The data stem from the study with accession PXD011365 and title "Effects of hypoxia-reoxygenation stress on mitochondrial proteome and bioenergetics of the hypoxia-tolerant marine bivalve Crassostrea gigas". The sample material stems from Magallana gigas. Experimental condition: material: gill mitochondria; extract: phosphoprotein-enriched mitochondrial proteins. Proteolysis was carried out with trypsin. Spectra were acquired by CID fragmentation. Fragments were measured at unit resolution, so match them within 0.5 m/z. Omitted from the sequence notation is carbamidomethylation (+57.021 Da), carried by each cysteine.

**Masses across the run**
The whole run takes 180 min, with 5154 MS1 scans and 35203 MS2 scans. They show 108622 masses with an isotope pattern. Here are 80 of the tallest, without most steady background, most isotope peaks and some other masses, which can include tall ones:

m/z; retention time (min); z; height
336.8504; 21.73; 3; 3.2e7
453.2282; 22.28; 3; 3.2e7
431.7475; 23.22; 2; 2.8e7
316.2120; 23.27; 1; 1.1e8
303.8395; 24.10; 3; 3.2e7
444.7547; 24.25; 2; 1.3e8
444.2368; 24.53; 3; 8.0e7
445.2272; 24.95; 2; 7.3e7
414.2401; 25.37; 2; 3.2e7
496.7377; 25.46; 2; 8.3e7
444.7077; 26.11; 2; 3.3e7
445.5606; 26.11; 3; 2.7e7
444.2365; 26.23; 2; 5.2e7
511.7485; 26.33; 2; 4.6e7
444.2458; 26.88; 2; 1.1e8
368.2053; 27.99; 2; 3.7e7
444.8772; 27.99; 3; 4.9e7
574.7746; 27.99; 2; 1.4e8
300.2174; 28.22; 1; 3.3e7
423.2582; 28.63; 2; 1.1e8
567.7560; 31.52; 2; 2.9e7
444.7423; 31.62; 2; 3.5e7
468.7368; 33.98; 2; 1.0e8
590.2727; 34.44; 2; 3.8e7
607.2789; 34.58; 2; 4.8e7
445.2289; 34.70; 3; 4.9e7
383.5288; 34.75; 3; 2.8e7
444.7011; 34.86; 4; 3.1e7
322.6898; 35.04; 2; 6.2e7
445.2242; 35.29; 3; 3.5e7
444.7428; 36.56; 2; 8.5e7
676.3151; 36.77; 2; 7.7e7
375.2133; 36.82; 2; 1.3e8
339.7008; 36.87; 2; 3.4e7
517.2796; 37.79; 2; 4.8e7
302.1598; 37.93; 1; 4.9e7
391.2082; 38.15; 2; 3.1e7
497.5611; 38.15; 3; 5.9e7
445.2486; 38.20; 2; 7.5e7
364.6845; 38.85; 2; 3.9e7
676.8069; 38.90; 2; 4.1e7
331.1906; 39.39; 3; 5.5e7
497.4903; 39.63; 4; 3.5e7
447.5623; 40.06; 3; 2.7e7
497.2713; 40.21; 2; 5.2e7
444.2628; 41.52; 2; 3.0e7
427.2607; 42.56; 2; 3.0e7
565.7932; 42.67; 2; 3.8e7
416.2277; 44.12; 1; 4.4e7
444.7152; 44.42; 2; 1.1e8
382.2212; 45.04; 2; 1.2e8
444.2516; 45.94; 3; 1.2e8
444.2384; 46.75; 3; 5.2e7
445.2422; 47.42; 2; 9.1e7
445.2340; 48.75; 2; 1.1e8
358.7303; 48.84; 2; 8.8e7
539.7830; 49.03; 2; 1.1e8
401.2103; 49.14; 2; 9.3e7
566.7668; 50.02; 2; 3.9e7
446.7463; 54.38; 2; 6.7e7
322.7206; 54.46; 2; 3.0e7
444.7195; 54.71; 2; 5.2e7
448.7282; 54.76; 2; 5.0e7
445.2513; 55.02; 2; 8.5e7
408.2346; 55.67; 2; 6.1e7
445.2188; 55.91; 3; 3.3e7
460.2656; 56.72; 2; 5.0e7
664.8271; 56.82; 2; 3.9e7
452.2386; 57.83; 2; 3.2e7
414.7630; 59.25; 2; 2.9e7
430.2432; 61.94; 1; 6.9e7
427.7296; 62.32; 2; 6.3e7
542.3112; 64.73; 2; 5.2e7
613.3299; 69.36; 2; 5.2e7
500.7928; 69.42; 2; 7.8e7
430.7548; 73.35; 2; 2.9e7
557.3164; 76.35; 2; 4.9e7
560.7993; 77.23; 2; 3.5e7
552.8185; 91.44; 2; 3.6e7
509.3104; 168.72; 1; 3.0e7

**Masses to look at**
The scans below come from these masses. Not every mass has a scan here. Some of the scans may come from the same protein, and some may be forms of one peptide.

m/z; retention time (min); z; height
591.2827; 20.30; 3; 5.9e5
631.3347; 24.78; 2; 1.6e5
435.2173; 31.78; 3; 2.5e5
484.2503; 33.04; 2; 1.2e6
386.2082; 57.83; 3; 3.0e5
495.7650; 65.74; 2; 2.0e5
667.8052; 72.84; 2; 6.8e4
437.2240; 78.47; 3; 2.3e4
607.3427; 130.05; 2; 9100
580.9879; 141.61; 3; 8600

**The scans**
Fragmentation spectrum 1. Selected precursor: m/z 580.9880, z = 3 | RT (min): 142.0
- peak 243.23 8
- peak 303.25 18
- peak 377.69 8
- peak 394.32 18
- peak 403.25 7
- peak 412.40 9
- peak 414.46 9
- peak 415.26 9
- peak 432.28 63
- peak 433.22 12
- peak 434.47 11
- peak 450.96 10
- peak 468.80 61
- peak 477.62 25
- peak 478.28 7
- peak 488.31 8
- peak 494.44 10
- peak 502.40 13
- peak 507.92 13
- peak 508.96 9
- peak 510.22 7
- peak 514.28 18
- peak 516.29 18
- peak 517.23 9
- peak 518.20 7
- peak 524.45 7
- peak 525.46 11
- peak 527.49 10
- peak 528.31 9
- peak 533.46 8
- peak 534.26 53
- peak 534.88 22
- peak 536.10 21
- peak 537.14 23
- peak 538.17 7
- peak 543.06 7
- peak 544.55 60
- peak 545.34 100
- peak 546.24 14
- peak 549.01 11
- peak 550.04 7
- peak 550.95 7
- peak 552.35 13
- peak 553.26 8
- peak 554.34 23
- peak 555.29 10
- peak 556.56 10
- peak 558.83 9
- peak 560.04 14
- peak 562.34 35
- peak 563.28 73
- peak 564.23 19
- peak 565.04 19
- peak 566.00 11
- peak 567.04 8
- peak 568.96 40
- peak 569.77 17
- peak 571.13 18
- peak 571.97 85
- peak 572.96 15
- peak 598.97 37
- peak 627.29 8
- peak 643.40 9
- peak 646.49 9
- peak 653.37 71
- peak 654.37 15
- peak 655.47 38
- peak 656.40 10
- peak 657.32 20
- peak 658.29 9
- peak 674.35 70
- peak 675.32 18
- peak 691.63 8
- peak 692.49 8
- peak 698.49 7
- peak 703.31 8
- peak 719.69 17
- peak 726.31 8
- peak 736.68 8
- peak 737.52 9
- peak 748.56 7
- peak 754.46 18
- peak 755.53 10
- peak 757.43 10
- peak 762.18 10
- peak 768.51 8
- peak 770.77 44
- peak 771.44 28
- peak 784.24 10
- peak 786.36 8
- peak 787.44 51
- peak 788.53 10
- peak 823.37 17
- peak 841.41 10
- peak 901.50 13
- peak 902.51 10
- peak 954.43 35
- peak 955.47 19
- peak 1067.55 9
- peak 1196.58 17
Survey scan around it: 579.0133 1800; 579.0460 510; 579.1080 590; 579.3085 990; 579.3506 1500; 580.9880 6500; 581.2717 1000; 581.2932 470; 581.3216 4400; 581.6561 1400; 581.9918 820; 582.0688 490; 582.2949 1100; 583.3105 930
First choice: LSPQQVTSILELEQR
Reliability: firm, 99%
Lower-ranked matches: none
From: [Pyruvate dehydrogenase [acetyl-transferring]]-phosphatase 1, mitochondrial (CGI_10010416, K1R5T0, Magallana gigas)
Matched peaks: y2 at 303.25, y3 at 432.28, y4 at 545.34, y5 at 674.35, y6 at 787.44, y6++ at 394.32, y7++ at 450.96, y8++ at 494.44, y9++ at 544.55, y13++ at 770.77, b5 at 554.34, b6 at 653.37, b7 at 754.46, b7++ at 377.69, b8 at 841.41, b9 at 954.43, b10 at 1067.55, b10++ at 534.26, b11 at 1196.58, b11++ at 598.97, b12++ at 655.47, y5-NH3 at 657.32, b8-H2O++ at 412.40, b9-H2O++ at 468.80, b10-H2O++ at 525.46, b12-H2O++ at 646.49, y3 isotope at 433.22, y4 isotope at 546.24, b5 isotope at 555.29, b6 isotope at 654.37, y5 isotope at 675.32, b7 isotope at 755.53, y6 isotope at 788.53, b9 isotope at 955.47

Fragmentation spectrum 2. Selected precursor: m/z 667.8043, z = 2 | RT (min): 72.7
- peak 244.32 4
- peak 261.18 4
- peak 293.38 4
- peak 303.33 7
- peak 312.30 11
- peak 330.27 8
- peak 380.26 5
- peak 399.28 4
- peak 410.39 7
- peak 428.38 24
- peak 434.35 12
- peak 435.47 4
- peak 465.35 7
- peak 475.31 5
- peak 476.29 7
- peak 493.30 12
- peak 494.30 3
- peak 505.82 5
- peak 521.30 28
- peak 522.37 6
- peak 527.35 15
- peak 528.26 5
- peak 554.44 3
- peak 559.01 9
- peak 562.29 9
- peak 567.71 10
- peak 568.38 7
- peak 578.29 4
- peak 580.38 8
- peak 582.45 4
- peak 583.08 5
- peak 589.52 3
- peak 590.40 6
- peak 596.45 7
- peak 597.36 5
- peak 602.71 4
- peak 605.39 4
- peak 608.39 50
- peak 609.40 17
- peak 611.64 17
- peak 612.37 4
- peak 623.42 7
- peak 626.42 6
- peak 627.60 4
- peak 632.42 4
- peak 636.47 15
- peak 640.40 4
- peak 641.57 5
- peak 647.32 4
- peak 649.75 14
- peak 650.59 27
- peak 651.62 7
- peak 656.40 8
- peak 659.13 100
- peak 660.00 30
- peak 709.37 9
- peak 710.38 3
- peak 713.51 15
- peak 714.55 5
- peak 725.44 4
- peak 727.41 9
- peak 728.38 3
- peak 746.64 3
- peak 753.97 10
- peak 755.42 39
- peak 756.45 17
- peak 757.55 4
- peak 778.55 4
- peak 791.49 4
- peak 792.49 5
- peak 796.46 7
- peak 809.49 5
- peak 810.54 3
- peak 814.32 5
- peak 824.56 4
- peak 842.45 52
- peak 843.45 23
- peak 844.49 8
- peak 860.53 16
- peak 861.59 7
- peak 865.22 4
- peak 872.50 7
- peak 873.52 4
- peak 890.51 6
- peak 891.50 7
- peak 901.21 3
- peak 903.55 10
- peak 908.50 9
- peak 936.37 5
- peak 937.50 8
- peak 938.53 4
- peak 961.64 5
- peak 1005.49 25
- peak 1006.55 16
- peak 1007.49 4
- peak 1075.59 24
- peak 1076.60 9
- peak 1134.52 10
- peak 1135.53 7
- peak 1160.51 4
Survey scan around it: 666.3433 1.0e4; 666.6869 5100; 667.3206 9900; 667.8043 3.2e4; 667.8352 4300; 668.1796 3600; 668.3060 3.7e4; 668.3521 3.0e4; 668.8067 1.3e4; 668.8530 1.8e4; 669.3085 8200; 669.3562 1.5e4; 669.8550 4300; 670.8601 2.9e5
First choice: LSEYSFSSMQR
Reliability: firm, 99%
Lower-ranked matches: none
From: Phosphatidylinositol 3-kinase regulatory subunit alpha (CGI_10026383, K1QRS6, Magallana gigas)
Matched peaks: y2 at 303.33, y3 at 434.35, y4 at 521.30, y5 at 608.39, y6 at 755.42, y7 at 842.45, y8 at 1005.49, y9 at 1134.52, b3 at 330.27, b4 at 493.30, b5 at 580.38, b6 at 727.41, b10 at 1160.51, y5-H2O at 590.40, b3-H2O at 312.30, b4-H2O at 475.31, b5-H2O at 562.29, b6-H2O at 709.37, b7-H2O at 796.46, a4 at 465.35, parent-H2O++ at 659.13, y3 isotope at 435.47, b4 isotope at 494.30, y4 isotope at 522.37, y5 isotope at 609.40, b6-H2O isotope at 710.38, b6 isotope at 728.38, y6 isotope at 756.45, y7 isotope at 843.45, y8 isotope at 1006.55, y9 isotope at 1135.53

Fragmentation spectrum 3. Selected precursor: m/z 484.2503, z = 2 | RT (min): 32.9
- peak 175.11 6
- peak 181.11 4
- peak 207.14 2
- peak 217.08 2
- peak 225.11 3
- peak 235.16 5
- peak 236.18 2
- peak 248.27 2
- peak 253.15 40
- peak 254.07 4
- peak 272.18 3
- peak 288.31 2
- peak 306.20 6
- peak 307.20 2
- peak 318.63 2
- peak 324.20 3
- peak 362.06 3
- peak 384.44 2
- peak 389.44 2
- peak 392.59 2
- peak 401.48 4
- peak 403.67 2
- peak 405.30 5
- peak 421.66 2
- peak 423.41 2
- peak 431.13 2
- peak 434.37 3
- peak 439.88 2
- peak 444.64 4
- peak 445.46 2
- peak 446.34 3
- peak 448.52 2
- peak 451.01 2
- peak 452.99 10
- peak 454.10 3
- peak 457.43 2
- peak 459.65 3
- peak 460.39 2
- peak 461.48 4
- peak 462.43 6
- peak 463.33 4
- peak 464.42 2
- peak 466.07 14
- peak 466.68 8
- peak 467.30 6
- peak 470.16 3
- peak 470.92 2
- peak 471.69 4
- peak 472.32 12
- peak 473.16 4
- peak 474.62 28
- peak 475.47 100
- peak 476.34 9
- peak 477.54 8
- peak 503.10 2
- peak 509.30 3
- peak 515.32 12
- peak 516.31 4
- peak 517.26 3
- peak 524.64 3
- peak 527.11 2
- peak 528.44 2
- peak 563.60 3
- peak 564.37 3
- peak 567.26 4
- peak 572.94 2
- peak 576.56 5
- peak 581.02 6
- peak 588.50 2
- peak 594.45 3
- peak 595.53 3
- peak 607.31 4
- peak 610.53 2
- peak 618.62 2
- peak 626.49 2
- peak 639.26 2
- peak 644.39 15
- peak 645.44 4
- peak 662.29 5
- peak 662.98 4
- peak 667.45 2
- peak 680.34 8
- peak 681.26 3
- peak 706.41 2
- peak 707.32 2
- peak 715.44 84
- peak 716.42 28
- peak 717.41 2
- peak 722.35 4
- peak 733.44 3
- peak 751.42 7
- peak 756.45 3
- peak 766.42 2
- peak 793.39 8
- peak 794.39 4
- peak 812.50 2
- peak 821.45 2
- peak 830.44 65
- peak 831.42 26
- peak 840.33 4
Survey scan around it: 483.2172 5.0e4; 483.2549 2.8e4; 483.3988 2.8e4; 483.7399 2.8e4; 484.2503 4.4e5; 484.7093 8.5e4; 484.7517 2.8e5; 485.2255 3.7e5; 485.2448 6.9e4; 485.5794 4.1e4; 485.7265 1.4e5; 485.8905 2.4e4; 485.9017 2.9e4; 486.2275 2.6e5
First choice: HDAENLLR
Reliability: firm, 99%
Lower-ranked matches: none
From: Phosphatidylinositol 3-kinase regulatory subunit alpha (CGI_10026383, K1QRS6, Magallana gigas)
Matched peaks: y1 at 175.11, y4 at 515.32, y5 at 644.39, y6 at 715.44, y7 at 830.44, b2 at 253.15, b3 at 324.20, b5 at 567.26, b6 at 680.34, b7 at 793.39, b2-H2O at 235.16, b3-H2O at 306.20, b6-H2O at 662.29, a2 at 225.11, parent-H2O++ at 475.47, y4 isotope at 516.31, y5 isotope at 645.44, b6 isotope at 681.26, y6 isotope at 716.42, b7 isotope at 794.39, y7 isotope at 831.42

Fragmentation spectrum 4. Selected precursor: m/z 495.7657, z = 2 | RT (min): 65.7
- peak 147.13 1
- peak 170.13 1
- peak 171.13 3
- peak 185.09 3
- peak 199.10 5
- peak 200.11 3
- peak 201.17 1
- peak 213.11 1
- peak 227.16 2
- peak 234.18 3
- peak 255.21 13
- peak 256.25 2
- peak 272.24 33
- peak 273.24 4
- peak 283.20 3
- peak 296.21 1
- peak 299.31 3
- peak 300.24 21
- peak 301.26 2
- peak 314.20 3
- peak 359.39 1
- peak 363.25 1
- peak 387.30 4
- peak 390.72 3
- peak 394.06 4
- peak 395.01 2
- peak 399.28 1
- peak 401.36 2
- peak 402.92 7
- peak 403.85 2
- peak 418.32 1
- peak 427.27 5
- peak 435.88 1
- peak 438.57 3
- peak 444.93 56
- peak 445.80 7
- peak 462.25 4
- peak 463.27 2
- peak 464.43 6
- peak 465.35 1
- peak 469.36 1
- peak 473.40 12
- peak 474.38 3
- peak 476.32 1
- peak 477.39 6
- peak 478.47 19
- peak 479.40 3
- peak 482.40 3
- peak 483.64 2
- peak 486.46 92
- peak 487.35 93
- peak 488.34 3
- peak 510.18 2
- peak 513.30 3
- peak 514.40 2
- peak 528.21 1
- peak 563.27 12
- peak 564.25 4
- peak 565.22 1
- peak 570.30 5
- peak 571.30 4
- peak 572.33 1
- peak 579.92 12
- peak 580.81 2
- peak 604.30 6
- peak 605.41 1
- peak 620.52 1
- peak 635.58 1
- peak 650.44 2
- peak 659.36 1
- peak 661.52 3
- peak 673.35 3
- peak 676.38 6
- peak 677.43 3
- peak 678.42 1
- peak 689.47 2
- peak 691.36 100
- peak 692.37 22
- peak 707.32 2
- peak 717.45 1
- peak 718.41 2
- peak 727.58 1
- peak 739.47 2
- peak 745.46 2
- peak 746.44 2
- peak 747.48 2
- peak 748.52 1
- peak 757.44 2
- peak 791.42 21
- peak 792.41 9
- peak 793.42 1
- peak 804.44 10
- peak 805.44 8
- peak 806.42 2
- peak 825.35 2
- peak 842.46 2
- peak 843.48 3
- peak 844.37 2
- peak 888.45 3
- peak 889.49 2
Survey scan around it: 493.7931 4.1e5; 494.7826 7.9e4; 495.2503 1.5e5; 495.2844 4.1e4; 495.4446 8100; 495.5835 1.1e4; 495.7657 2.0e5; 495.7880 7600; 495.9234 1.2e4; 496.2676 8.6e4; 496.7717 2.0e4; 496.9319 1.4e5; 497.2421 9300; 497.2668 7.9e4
First choice: WLSIQESK
Reliability: fair, 70%
Lower-ranked matches: none
From: Phosphatidylinositol 3-kinase regulatory subunit alpha (CGI_10026383, K1QRS6, Magallana gigas), if the peptide is right
Matched peaks: y2 at 234.18, y5 at 604.30, y6 at 691.36, y7 at 804.44, b2 at 300.24, b3 at 387.30, y6-H2O at 673.35, b4-H2O at 482.40, a2 at 272.24, parent-H2O++ at 486.46, y5 isotope at 605.41, y6 isotope at 692.37

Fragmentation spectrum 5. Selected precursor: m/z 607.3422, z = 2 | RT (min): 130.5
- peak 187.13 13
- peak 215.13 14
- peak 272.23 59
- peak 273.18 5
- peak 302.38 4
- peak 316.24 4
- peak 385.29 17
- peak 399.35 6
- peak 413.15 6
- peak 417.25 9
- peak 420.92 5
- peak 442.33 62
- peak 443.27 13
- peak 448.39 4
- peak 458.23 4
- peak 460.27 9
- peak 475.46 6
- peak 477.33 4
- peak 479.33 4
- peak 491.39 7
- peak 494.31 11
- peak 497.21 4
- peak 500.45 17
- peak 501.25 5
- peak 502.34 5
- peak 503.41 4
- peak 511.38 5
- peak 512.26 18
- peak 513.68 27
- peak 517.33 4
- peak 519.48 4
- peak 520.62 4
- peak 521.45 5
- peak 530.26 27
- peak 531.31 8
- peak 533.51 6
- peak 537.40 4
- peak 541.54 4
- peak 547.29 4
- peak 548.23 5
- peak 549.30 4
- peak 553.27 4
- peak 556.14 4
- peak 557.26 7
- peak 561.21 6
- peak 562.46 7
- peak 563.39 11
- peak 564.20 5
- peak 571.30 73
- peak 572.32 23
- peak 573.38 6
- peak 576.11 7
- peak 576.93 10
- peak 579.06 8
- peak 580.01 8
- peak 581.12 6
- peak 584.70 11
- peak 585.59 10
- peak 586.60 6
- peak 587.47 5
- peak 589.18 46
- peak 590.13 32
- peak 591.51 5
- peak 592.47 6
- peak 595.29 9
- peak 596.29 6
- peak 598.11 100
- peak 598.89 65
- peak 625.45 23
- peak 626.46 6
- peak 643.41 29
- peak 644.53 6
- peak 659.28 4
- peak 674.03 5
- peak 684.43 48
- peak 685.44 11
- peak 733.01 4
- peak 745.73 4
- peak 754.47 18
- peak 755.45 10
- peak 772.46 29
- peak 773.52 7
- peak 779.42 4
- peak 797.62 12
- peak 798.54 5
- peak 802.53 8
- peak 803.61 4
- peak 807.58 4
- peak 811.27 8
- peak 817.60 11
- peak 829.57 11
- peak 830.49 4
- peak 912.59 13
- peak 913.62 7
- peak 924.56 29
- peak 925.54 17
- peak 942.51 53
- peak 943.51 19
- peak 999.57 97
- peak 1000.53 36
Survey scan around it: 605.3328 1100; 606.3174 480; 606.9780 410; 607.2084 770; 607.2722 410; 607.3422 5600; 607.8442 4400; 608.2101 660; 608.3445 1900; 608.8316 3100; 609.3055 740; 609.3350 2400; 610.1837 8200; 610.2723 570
First choice: TLSDLIEGLPR
Reliability: firm, 99%
Lower-ranked matches: none
From: Phosphatidylinositol 3-kinase regulatory subunit alpha (CGI_10026383, K1QRS6, Magallana gigas)
Matched peaks: y2 at 272.23, y3 at 385.29, y4 at 442.33, y5 at 571.30, y6 at 684.43, y7 at 797.62, y8 at 912.59, y9 at 999.57, y9++ at 500.45, b2 at 215.13, b4 at 417.25, b5 at 530.26, b6 at 643.41, b7 at 772.46, b8 at 829.57, b9 at 942.51, b5-H2O at 512.26, b6-H2O at 625.45, b7-H2O at 754.47, b9-H2O at 924.56, a2 at 187.13, parent-H2O++ at 598.11, y4 isotope at 443.27, b5 isotope at 531.31, y5 isotope at 572.32, b6-H2O isotope at 626.46, b6 isotope at 644.53, y6 isotope at 685.44, b7-H2O isotope at 755.45, b7 isotope at 773.52, y7 isotope at 798.54, b8 isotope at 830.49, y8 isotope at 913.62, b9-H2O isotope at 925.54, b9 isotope at 943.51, y9 isotope at 1000.53

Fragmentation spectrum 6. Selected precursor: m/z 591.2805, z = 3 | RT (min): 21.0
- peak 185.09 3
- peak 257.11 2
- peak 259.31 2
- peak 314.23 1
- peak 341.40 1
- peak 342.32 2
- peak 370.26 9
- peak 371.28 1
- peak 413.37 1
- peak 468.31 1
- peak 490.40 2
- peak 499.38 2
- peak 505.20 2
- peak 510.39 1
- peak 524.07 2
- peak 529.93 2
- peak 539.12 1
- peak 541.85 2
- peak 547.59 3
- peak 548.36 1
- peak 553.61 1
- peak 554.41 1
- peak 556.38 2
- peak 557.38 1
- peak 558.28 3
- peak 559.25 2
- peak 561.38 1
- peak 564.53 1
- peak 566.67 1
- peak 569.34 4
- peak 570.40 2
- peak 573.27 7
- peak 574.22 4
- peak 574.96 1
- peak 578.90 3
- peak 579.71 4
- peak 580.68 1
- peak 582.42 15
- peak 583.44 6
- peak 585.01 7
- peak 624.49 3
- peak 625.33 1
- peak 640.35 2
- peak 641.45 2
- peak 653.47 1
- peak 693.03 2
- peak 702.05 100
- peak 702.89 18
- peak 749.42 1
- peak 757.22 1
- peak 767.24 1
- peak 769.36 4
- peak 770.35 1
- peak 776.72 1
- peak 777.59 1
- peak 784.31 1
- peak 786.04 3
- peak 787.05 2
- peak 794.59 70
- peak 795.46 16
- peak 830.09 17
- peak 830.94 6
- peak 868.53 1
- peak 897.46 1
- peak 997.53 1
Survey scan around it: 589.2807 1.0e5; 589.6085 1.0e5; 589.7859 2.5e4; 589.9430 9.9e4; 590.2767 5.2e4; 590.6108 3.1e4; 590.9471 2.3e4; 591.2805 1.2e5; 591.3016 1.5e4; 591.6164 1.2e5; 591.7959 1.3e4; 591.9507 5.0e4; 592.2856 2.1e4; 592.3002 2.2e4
First choice: not identified

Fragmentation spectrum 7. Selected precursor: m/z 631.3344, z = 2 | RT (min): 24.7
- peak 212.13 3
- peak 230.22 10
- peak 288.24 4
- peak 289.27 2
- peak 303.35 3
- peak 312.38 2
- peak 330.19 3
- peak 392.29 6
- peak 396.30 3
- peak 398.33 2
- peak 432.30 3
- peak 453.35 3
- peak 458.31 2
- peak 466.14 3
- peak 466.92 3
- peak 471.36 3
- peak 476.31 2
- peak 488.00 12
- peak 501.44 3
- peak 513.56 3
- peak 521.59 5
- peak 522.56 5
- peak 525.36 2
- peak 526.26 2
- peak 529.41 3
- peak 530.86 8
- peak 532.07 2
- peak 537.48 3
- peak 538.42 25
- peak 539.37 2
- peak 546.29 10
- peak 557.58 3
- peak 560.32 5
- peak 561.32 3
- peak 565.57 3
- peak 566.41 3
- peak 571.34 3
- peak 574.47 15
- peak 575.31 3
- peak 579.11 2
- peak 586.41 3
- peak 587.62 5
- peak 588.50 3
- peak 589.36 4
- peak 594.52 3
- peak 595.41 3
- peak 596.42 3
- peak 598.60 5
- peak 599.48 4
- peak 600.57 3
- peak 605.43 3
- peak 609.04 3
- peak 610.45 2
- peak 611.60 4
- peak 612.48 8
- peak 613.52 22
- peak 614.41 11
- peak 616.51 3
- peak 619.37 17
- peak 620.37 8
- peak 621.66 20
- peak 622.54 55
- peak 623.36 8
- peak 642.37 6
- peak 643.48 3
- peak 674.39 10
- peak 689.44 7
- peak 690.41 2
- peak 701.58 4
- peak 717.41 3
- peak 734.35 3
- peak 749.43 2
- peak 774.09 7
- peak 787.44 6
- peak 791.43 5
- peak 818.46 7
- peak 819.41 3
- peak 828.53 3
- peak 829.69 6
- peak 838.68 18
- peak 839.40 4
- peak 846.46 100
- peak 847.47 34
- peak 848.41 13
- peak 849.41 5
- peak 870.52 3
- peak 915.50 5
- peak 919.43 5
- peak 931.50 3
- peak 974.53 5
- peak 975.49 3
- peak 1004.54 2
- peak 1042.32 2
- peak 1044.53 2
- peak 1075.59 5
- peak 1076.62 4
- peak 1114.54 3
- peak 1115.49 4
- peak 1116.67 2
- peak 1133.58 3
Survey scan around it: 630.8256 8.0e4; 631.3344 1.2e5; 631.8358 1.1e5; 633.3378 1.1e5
First choice: SVTKPDLESSAK
Reliability: firm, 99%
Lower-ranked matches: none
From: [Pyruvate dehydrogenase [acetyl-transferring]]-phosphatase 1, mitochondrial (CGI_10010416, K1R5T0, Magallana gigas)
Matched peaks: y4 at 392.29, y7 at 749.43, y8 at 846.46, y9 at 974.53, y9++ at 488.00, y10 at 1075.59, y10++ at 538.42, b8 at 870.52, b10 at 1044.53, b11 at 1115.49, b4-H2O at 398.33, parent-H2O++ at 622.54, y8 isotope at 847.47, y9 isotope at 975.49, y10 isotope at 1076.62, b11 isotope at 1116.67

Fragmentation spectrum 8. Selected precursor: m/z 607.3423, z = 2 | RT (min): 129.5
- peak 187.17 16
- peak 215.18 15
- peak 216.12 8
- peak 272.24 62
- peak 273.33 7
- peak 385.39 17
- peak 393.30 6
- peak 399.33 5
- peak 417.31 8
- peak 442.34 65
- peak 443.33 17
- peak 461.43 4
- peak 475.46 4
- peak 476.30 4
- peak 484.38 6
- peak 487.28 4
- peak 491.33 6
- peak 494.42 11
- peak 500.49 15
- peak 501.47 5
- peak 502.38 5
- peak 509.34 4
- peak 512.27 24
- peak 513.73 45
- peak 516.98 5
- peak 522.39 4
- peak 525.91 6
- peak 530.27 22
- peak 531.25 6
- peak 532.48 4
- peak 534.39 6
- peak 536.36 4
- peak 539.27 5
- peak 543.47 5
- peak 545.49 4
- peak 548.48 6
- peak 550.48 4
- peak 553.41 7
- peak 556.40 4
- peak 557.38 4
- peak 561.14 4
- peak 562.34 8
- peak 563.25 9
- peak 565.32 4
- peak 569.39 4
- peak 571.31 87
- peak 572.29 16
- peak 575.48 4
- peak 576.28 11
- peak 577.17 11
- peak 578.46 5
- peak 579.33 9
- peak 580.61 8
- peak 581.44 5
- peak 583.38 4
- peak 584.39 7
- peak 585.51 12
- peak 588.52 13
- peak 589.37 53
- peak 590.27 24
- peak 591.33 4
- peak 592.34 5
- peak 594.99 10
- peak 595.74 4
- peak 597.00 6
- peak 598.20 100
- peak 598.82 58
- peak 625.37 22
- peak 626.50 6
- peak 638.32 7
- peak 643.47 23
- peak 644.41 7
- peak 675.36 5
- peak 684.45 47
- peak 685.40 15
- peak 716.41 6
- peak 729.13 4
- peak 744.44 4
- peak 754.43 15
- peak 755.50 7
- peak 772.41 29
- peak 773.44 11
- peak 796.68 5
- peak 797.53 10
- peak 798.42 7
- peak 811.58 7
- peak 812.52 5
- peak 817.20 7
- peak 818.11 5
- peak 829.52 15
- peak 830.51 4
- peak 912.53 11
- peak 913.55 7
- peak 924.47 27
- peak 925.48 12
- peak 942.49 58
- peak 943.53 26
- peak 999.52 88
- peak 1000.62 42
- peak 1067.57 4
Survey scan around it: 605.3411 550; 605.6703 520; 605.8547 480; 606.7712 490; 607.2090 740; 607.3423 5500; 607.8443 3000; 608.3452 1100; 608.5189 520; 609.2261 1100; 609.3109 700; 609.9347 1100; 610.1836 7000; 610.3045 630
The same precursor as scan 5. The peaks in common include that scan's y3, y4, y5, y6, y7, y8, y9 and y9++.
First choice: TLSDLIEGLPR
Reliability: firm, 99%
Lower-ranked matches: none
From: Phosphatidylinositol 3-kinase regulatory subunit alpha (CGI_10026383, K1QRS6, Magallana gigas)
Matched peaks: y2 at 272.24, y3 at 385.39, y4 at 442.34, y5 at 571.31, y6 at 684.45, y7 at 797.53, y8 at 912.53, y9 at 999.52, y9++ at 500.49, b2 at 215.18, b4 at 417.31, b5 at 530.27, b6 at 643.47, b7 at 772.41, b8 at 829.52, b9 at 942.49, y5-H2O at 553.41, b5-H2O at 512.27, b6-H2O at 625.37, b7-H2O at 754.43, b9-H2O at 924.47, a2 at 187.17, a7 at 744.44, parent-H2O++ at 598.20, y4 isotope at 443.33, b5 isotope at 531.25, y5 isotope at 572.29, b6-H2O isotope at 626.50, b6 isotope at 644.41, y6 isotope at 685.40, b7-H2O isotope at 755.50, b7 isotope at 773.44, b8 isotope at 830.51, y8 isotope at 913.55, b9-H2O isotope at 925.48, b9 isotope at 943.53, y9 isotope at 1000.62

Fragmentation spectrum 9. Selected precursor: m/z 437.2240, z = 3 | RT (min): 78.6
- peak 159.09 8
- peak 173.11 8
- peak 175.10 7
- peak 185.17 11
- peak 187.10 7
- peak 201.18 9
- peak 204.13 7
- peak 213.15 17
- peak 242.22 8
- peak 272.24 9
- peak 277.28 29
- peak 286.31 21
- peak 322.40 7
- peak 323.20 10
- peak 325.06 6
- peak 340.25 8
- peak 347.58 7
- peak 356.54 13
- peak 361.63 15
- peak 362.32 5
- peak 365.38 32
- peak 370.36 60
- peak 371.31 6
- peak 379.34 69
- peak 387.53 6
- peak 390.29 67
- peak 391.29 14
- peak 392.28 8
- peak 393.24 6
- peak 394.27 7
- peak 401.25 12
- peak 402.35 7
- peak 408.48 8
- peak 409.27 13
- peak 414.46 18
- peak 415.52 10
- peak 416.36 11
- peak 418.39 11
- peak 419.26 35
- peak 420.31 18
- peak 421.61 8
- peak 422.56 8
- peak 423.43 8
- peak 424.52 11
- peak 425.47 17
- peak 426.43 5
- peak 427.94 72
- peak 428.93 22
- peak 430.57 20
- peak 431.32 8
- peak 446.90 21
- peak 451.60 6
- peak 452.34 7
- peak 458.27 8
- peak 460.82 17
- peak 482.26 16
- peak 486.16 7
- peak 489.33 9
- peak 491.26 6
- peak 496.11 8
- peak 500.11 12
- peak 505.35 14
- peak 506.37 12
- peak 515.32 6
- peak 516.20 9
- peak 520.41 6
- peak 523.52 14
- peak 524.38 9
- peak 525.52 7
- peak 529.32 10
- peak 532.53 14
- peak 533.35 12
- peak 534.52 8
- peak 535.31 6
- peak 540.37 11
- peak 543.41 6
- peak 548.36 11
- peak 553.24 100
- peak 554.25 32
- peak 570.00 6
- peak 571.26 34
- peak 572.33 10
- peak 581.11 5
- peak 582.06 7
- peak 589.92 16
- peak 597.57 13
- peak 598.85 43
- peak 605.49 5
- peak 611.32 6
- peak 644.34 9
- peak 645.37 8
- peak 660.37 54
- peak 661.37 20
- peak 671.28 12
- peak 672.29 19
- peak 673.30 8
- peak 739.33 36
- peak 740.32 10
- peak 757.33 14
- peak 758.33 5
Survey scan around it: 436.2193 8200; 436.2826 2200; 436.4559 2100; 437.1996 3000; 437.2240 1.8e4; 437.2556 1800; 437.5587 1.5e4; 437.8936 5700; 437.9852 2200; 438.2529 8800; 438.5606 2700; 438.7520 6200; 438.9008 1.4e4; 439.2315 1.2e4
First choice: LKEAEWYWGK
Reliability: firm, 99%
Lower-ranked matches: none
From: Phosphatidylinositol 3-kinase regulatory subunit alpha (CGI_10026383, K1QRS6, Magallana gigas)
Matched peaks: y2 at 204.13, y3 at 390.29, y4 at 553.24, y5 at 739.33, y5++ at 370.36, y9++ at 598.85, b2 at 242.22, b5 at 571.26, b5++ at 286.31, b6 at 757.33, b6++ at 379.34, b7++ at 460.82, y4++ or b5-H2O++ at 277.28, imm(W) at 159.09, y3 isotope at 391.29, y4 isotope at 554.25, b5 isotope at 572.33, y5 isotope at 740.32, b6 isotope at 758.33

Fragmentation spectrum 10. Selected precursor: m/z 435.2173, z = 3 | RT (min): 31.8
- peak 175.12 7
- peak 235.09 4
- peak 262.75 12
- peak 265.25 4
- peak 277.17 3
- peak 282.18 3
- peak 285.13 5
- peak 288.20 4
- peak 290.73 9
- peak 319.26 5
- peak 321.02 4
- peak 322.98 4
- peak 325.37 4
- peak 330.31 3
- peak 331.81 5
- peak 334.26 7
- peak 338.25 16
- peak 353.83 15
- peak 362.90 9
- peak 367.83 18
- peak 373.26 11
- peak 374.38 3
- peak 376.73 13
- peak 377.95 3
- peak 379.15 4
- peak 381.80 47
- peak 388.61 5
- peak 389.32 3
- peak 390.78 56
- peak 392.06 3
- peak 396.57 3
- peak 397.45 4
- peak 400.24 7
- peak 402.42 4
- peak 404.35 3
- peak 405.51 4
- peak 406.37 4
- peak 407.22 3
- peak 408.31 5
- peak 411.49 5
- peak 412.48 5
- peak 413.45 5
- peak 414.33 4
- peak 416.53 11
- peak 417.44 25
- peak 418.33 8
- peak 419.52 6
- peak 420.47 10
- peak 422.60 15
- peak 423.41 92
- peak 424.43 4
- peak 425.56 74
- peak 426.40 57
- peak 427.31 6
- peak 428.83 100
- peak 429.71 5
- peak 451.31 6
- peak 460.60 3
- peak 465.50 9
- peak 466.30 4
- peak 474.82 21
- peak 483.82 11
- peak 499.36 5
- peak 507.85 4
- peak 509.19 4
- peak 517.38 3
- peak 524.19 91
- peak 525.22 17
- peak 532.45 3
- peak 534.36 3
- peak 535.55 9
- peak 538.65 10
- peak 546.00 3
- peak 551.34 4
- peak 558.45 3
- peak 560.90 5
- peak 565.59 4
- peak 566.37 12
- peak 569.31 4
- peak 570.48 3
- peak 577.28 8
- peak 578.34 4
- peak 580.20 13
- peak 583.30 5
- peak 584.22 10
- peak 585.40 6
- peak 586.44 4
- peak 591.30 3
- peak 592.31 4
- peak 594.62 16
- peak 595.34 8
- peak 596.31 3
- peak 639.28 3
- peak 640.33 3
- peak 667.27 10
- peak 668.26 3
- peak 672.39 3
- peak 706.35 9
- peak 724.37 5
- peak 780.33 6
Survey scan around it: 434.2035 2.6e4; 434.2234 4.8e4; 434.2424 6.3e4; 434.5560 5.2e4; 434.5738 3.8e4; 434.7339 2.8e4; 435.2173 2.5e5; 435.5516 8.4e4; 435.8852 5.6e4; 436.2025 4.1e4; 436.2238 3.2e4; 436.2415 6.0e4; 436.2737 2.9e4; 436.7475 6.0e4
First choice: NHQAESLSVYR
Reliability: good, 95%
Lower-ranked matches: none
From: Phosphatidylinositol 3-kinase regulatory subunit alpha (CGI_10026383, K1QRS6, Magallana gigas)
Matched peaks: y1 at 175.12, y2 at 338.25, y4 at 524.19, y4++ at 262.75, y6 at 724.37, y6++ at 362.90, y10++ at 595.34, b5 at 580.20, b5++ at 290.73, b6 at 667.27, b7 at 780.33, b7++ at 390.78, b9++ at 483.82, y6-H2O++ at 353.83, b7-H2O++ at 381.80, b9-H2O++ at 474.82, y4 isotope at 525.22, b6 isotope at 668.26

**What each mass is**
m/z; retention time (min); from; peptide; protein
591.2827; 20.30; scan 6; unknown; -
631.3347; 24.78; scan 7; SVTKPDLESSAK; [Pyruvate dehydrogenase [acetyl-transferring]]-phosphatase 1, mitochondrial (K1R5T0)
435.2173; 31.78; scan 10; NHQAESLSVYR; Phosphatidylinositol 3-kinase regulatory subunit alpha (K1QRS6)
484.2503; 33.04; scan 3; HDAENLLR; Phosphatidylinositol 3-kinase regulatory subunit alpha (K1QRS6)
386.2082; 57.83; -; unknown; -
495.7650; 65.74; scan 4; WLSIQESK (uncertain); Phosphatidylinositol 3-kinase regulatory subunit alpha (K1QRS6), if the peptide is right
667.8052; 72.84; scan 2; LSEYSFSSMQR; Phosphatidylinositol 3-kinase regulatory subunit alpha (K1QRS6)
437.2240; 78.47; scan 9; LKEAEWYWGK; Phosphatidylinositol 3-kinase regulatory subunit alpha (K1QRS6)
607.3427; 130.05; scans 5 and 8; TLSDLIEGLPR; Phosphatidylinositol 3-kinase regulatory subunit alpha (K1QRS6)
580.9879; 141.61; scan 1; LSPQQVTSILELEQR; [Pyruvate dehydrogenase [acetyl-transferring]]-phosphatase 1, mitochondrial (K1R5T0)

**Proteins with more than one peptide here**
- Scans 1 and 7: 2 peptides of [Pyruvate dehydrogenase [acetyl-transferring]]-phosphatase 1, mitochondrial (CGI_10010416, K1R5T0, Magallana gigas). These scans cover residues 57-83 of its 509 residues.
- Scans 2, 3, 5, 8, 9 and 10: 5 peptides of Phosphatidylinositol 3-kinase regulatory subunit alpha (CGI_10026383, K1QRS6, Magallana gigas). These scans cover residues 216-226, 314-324, 393-403, 504-513 and 792-799 of its 900 residues. Scan 4 may belong here too.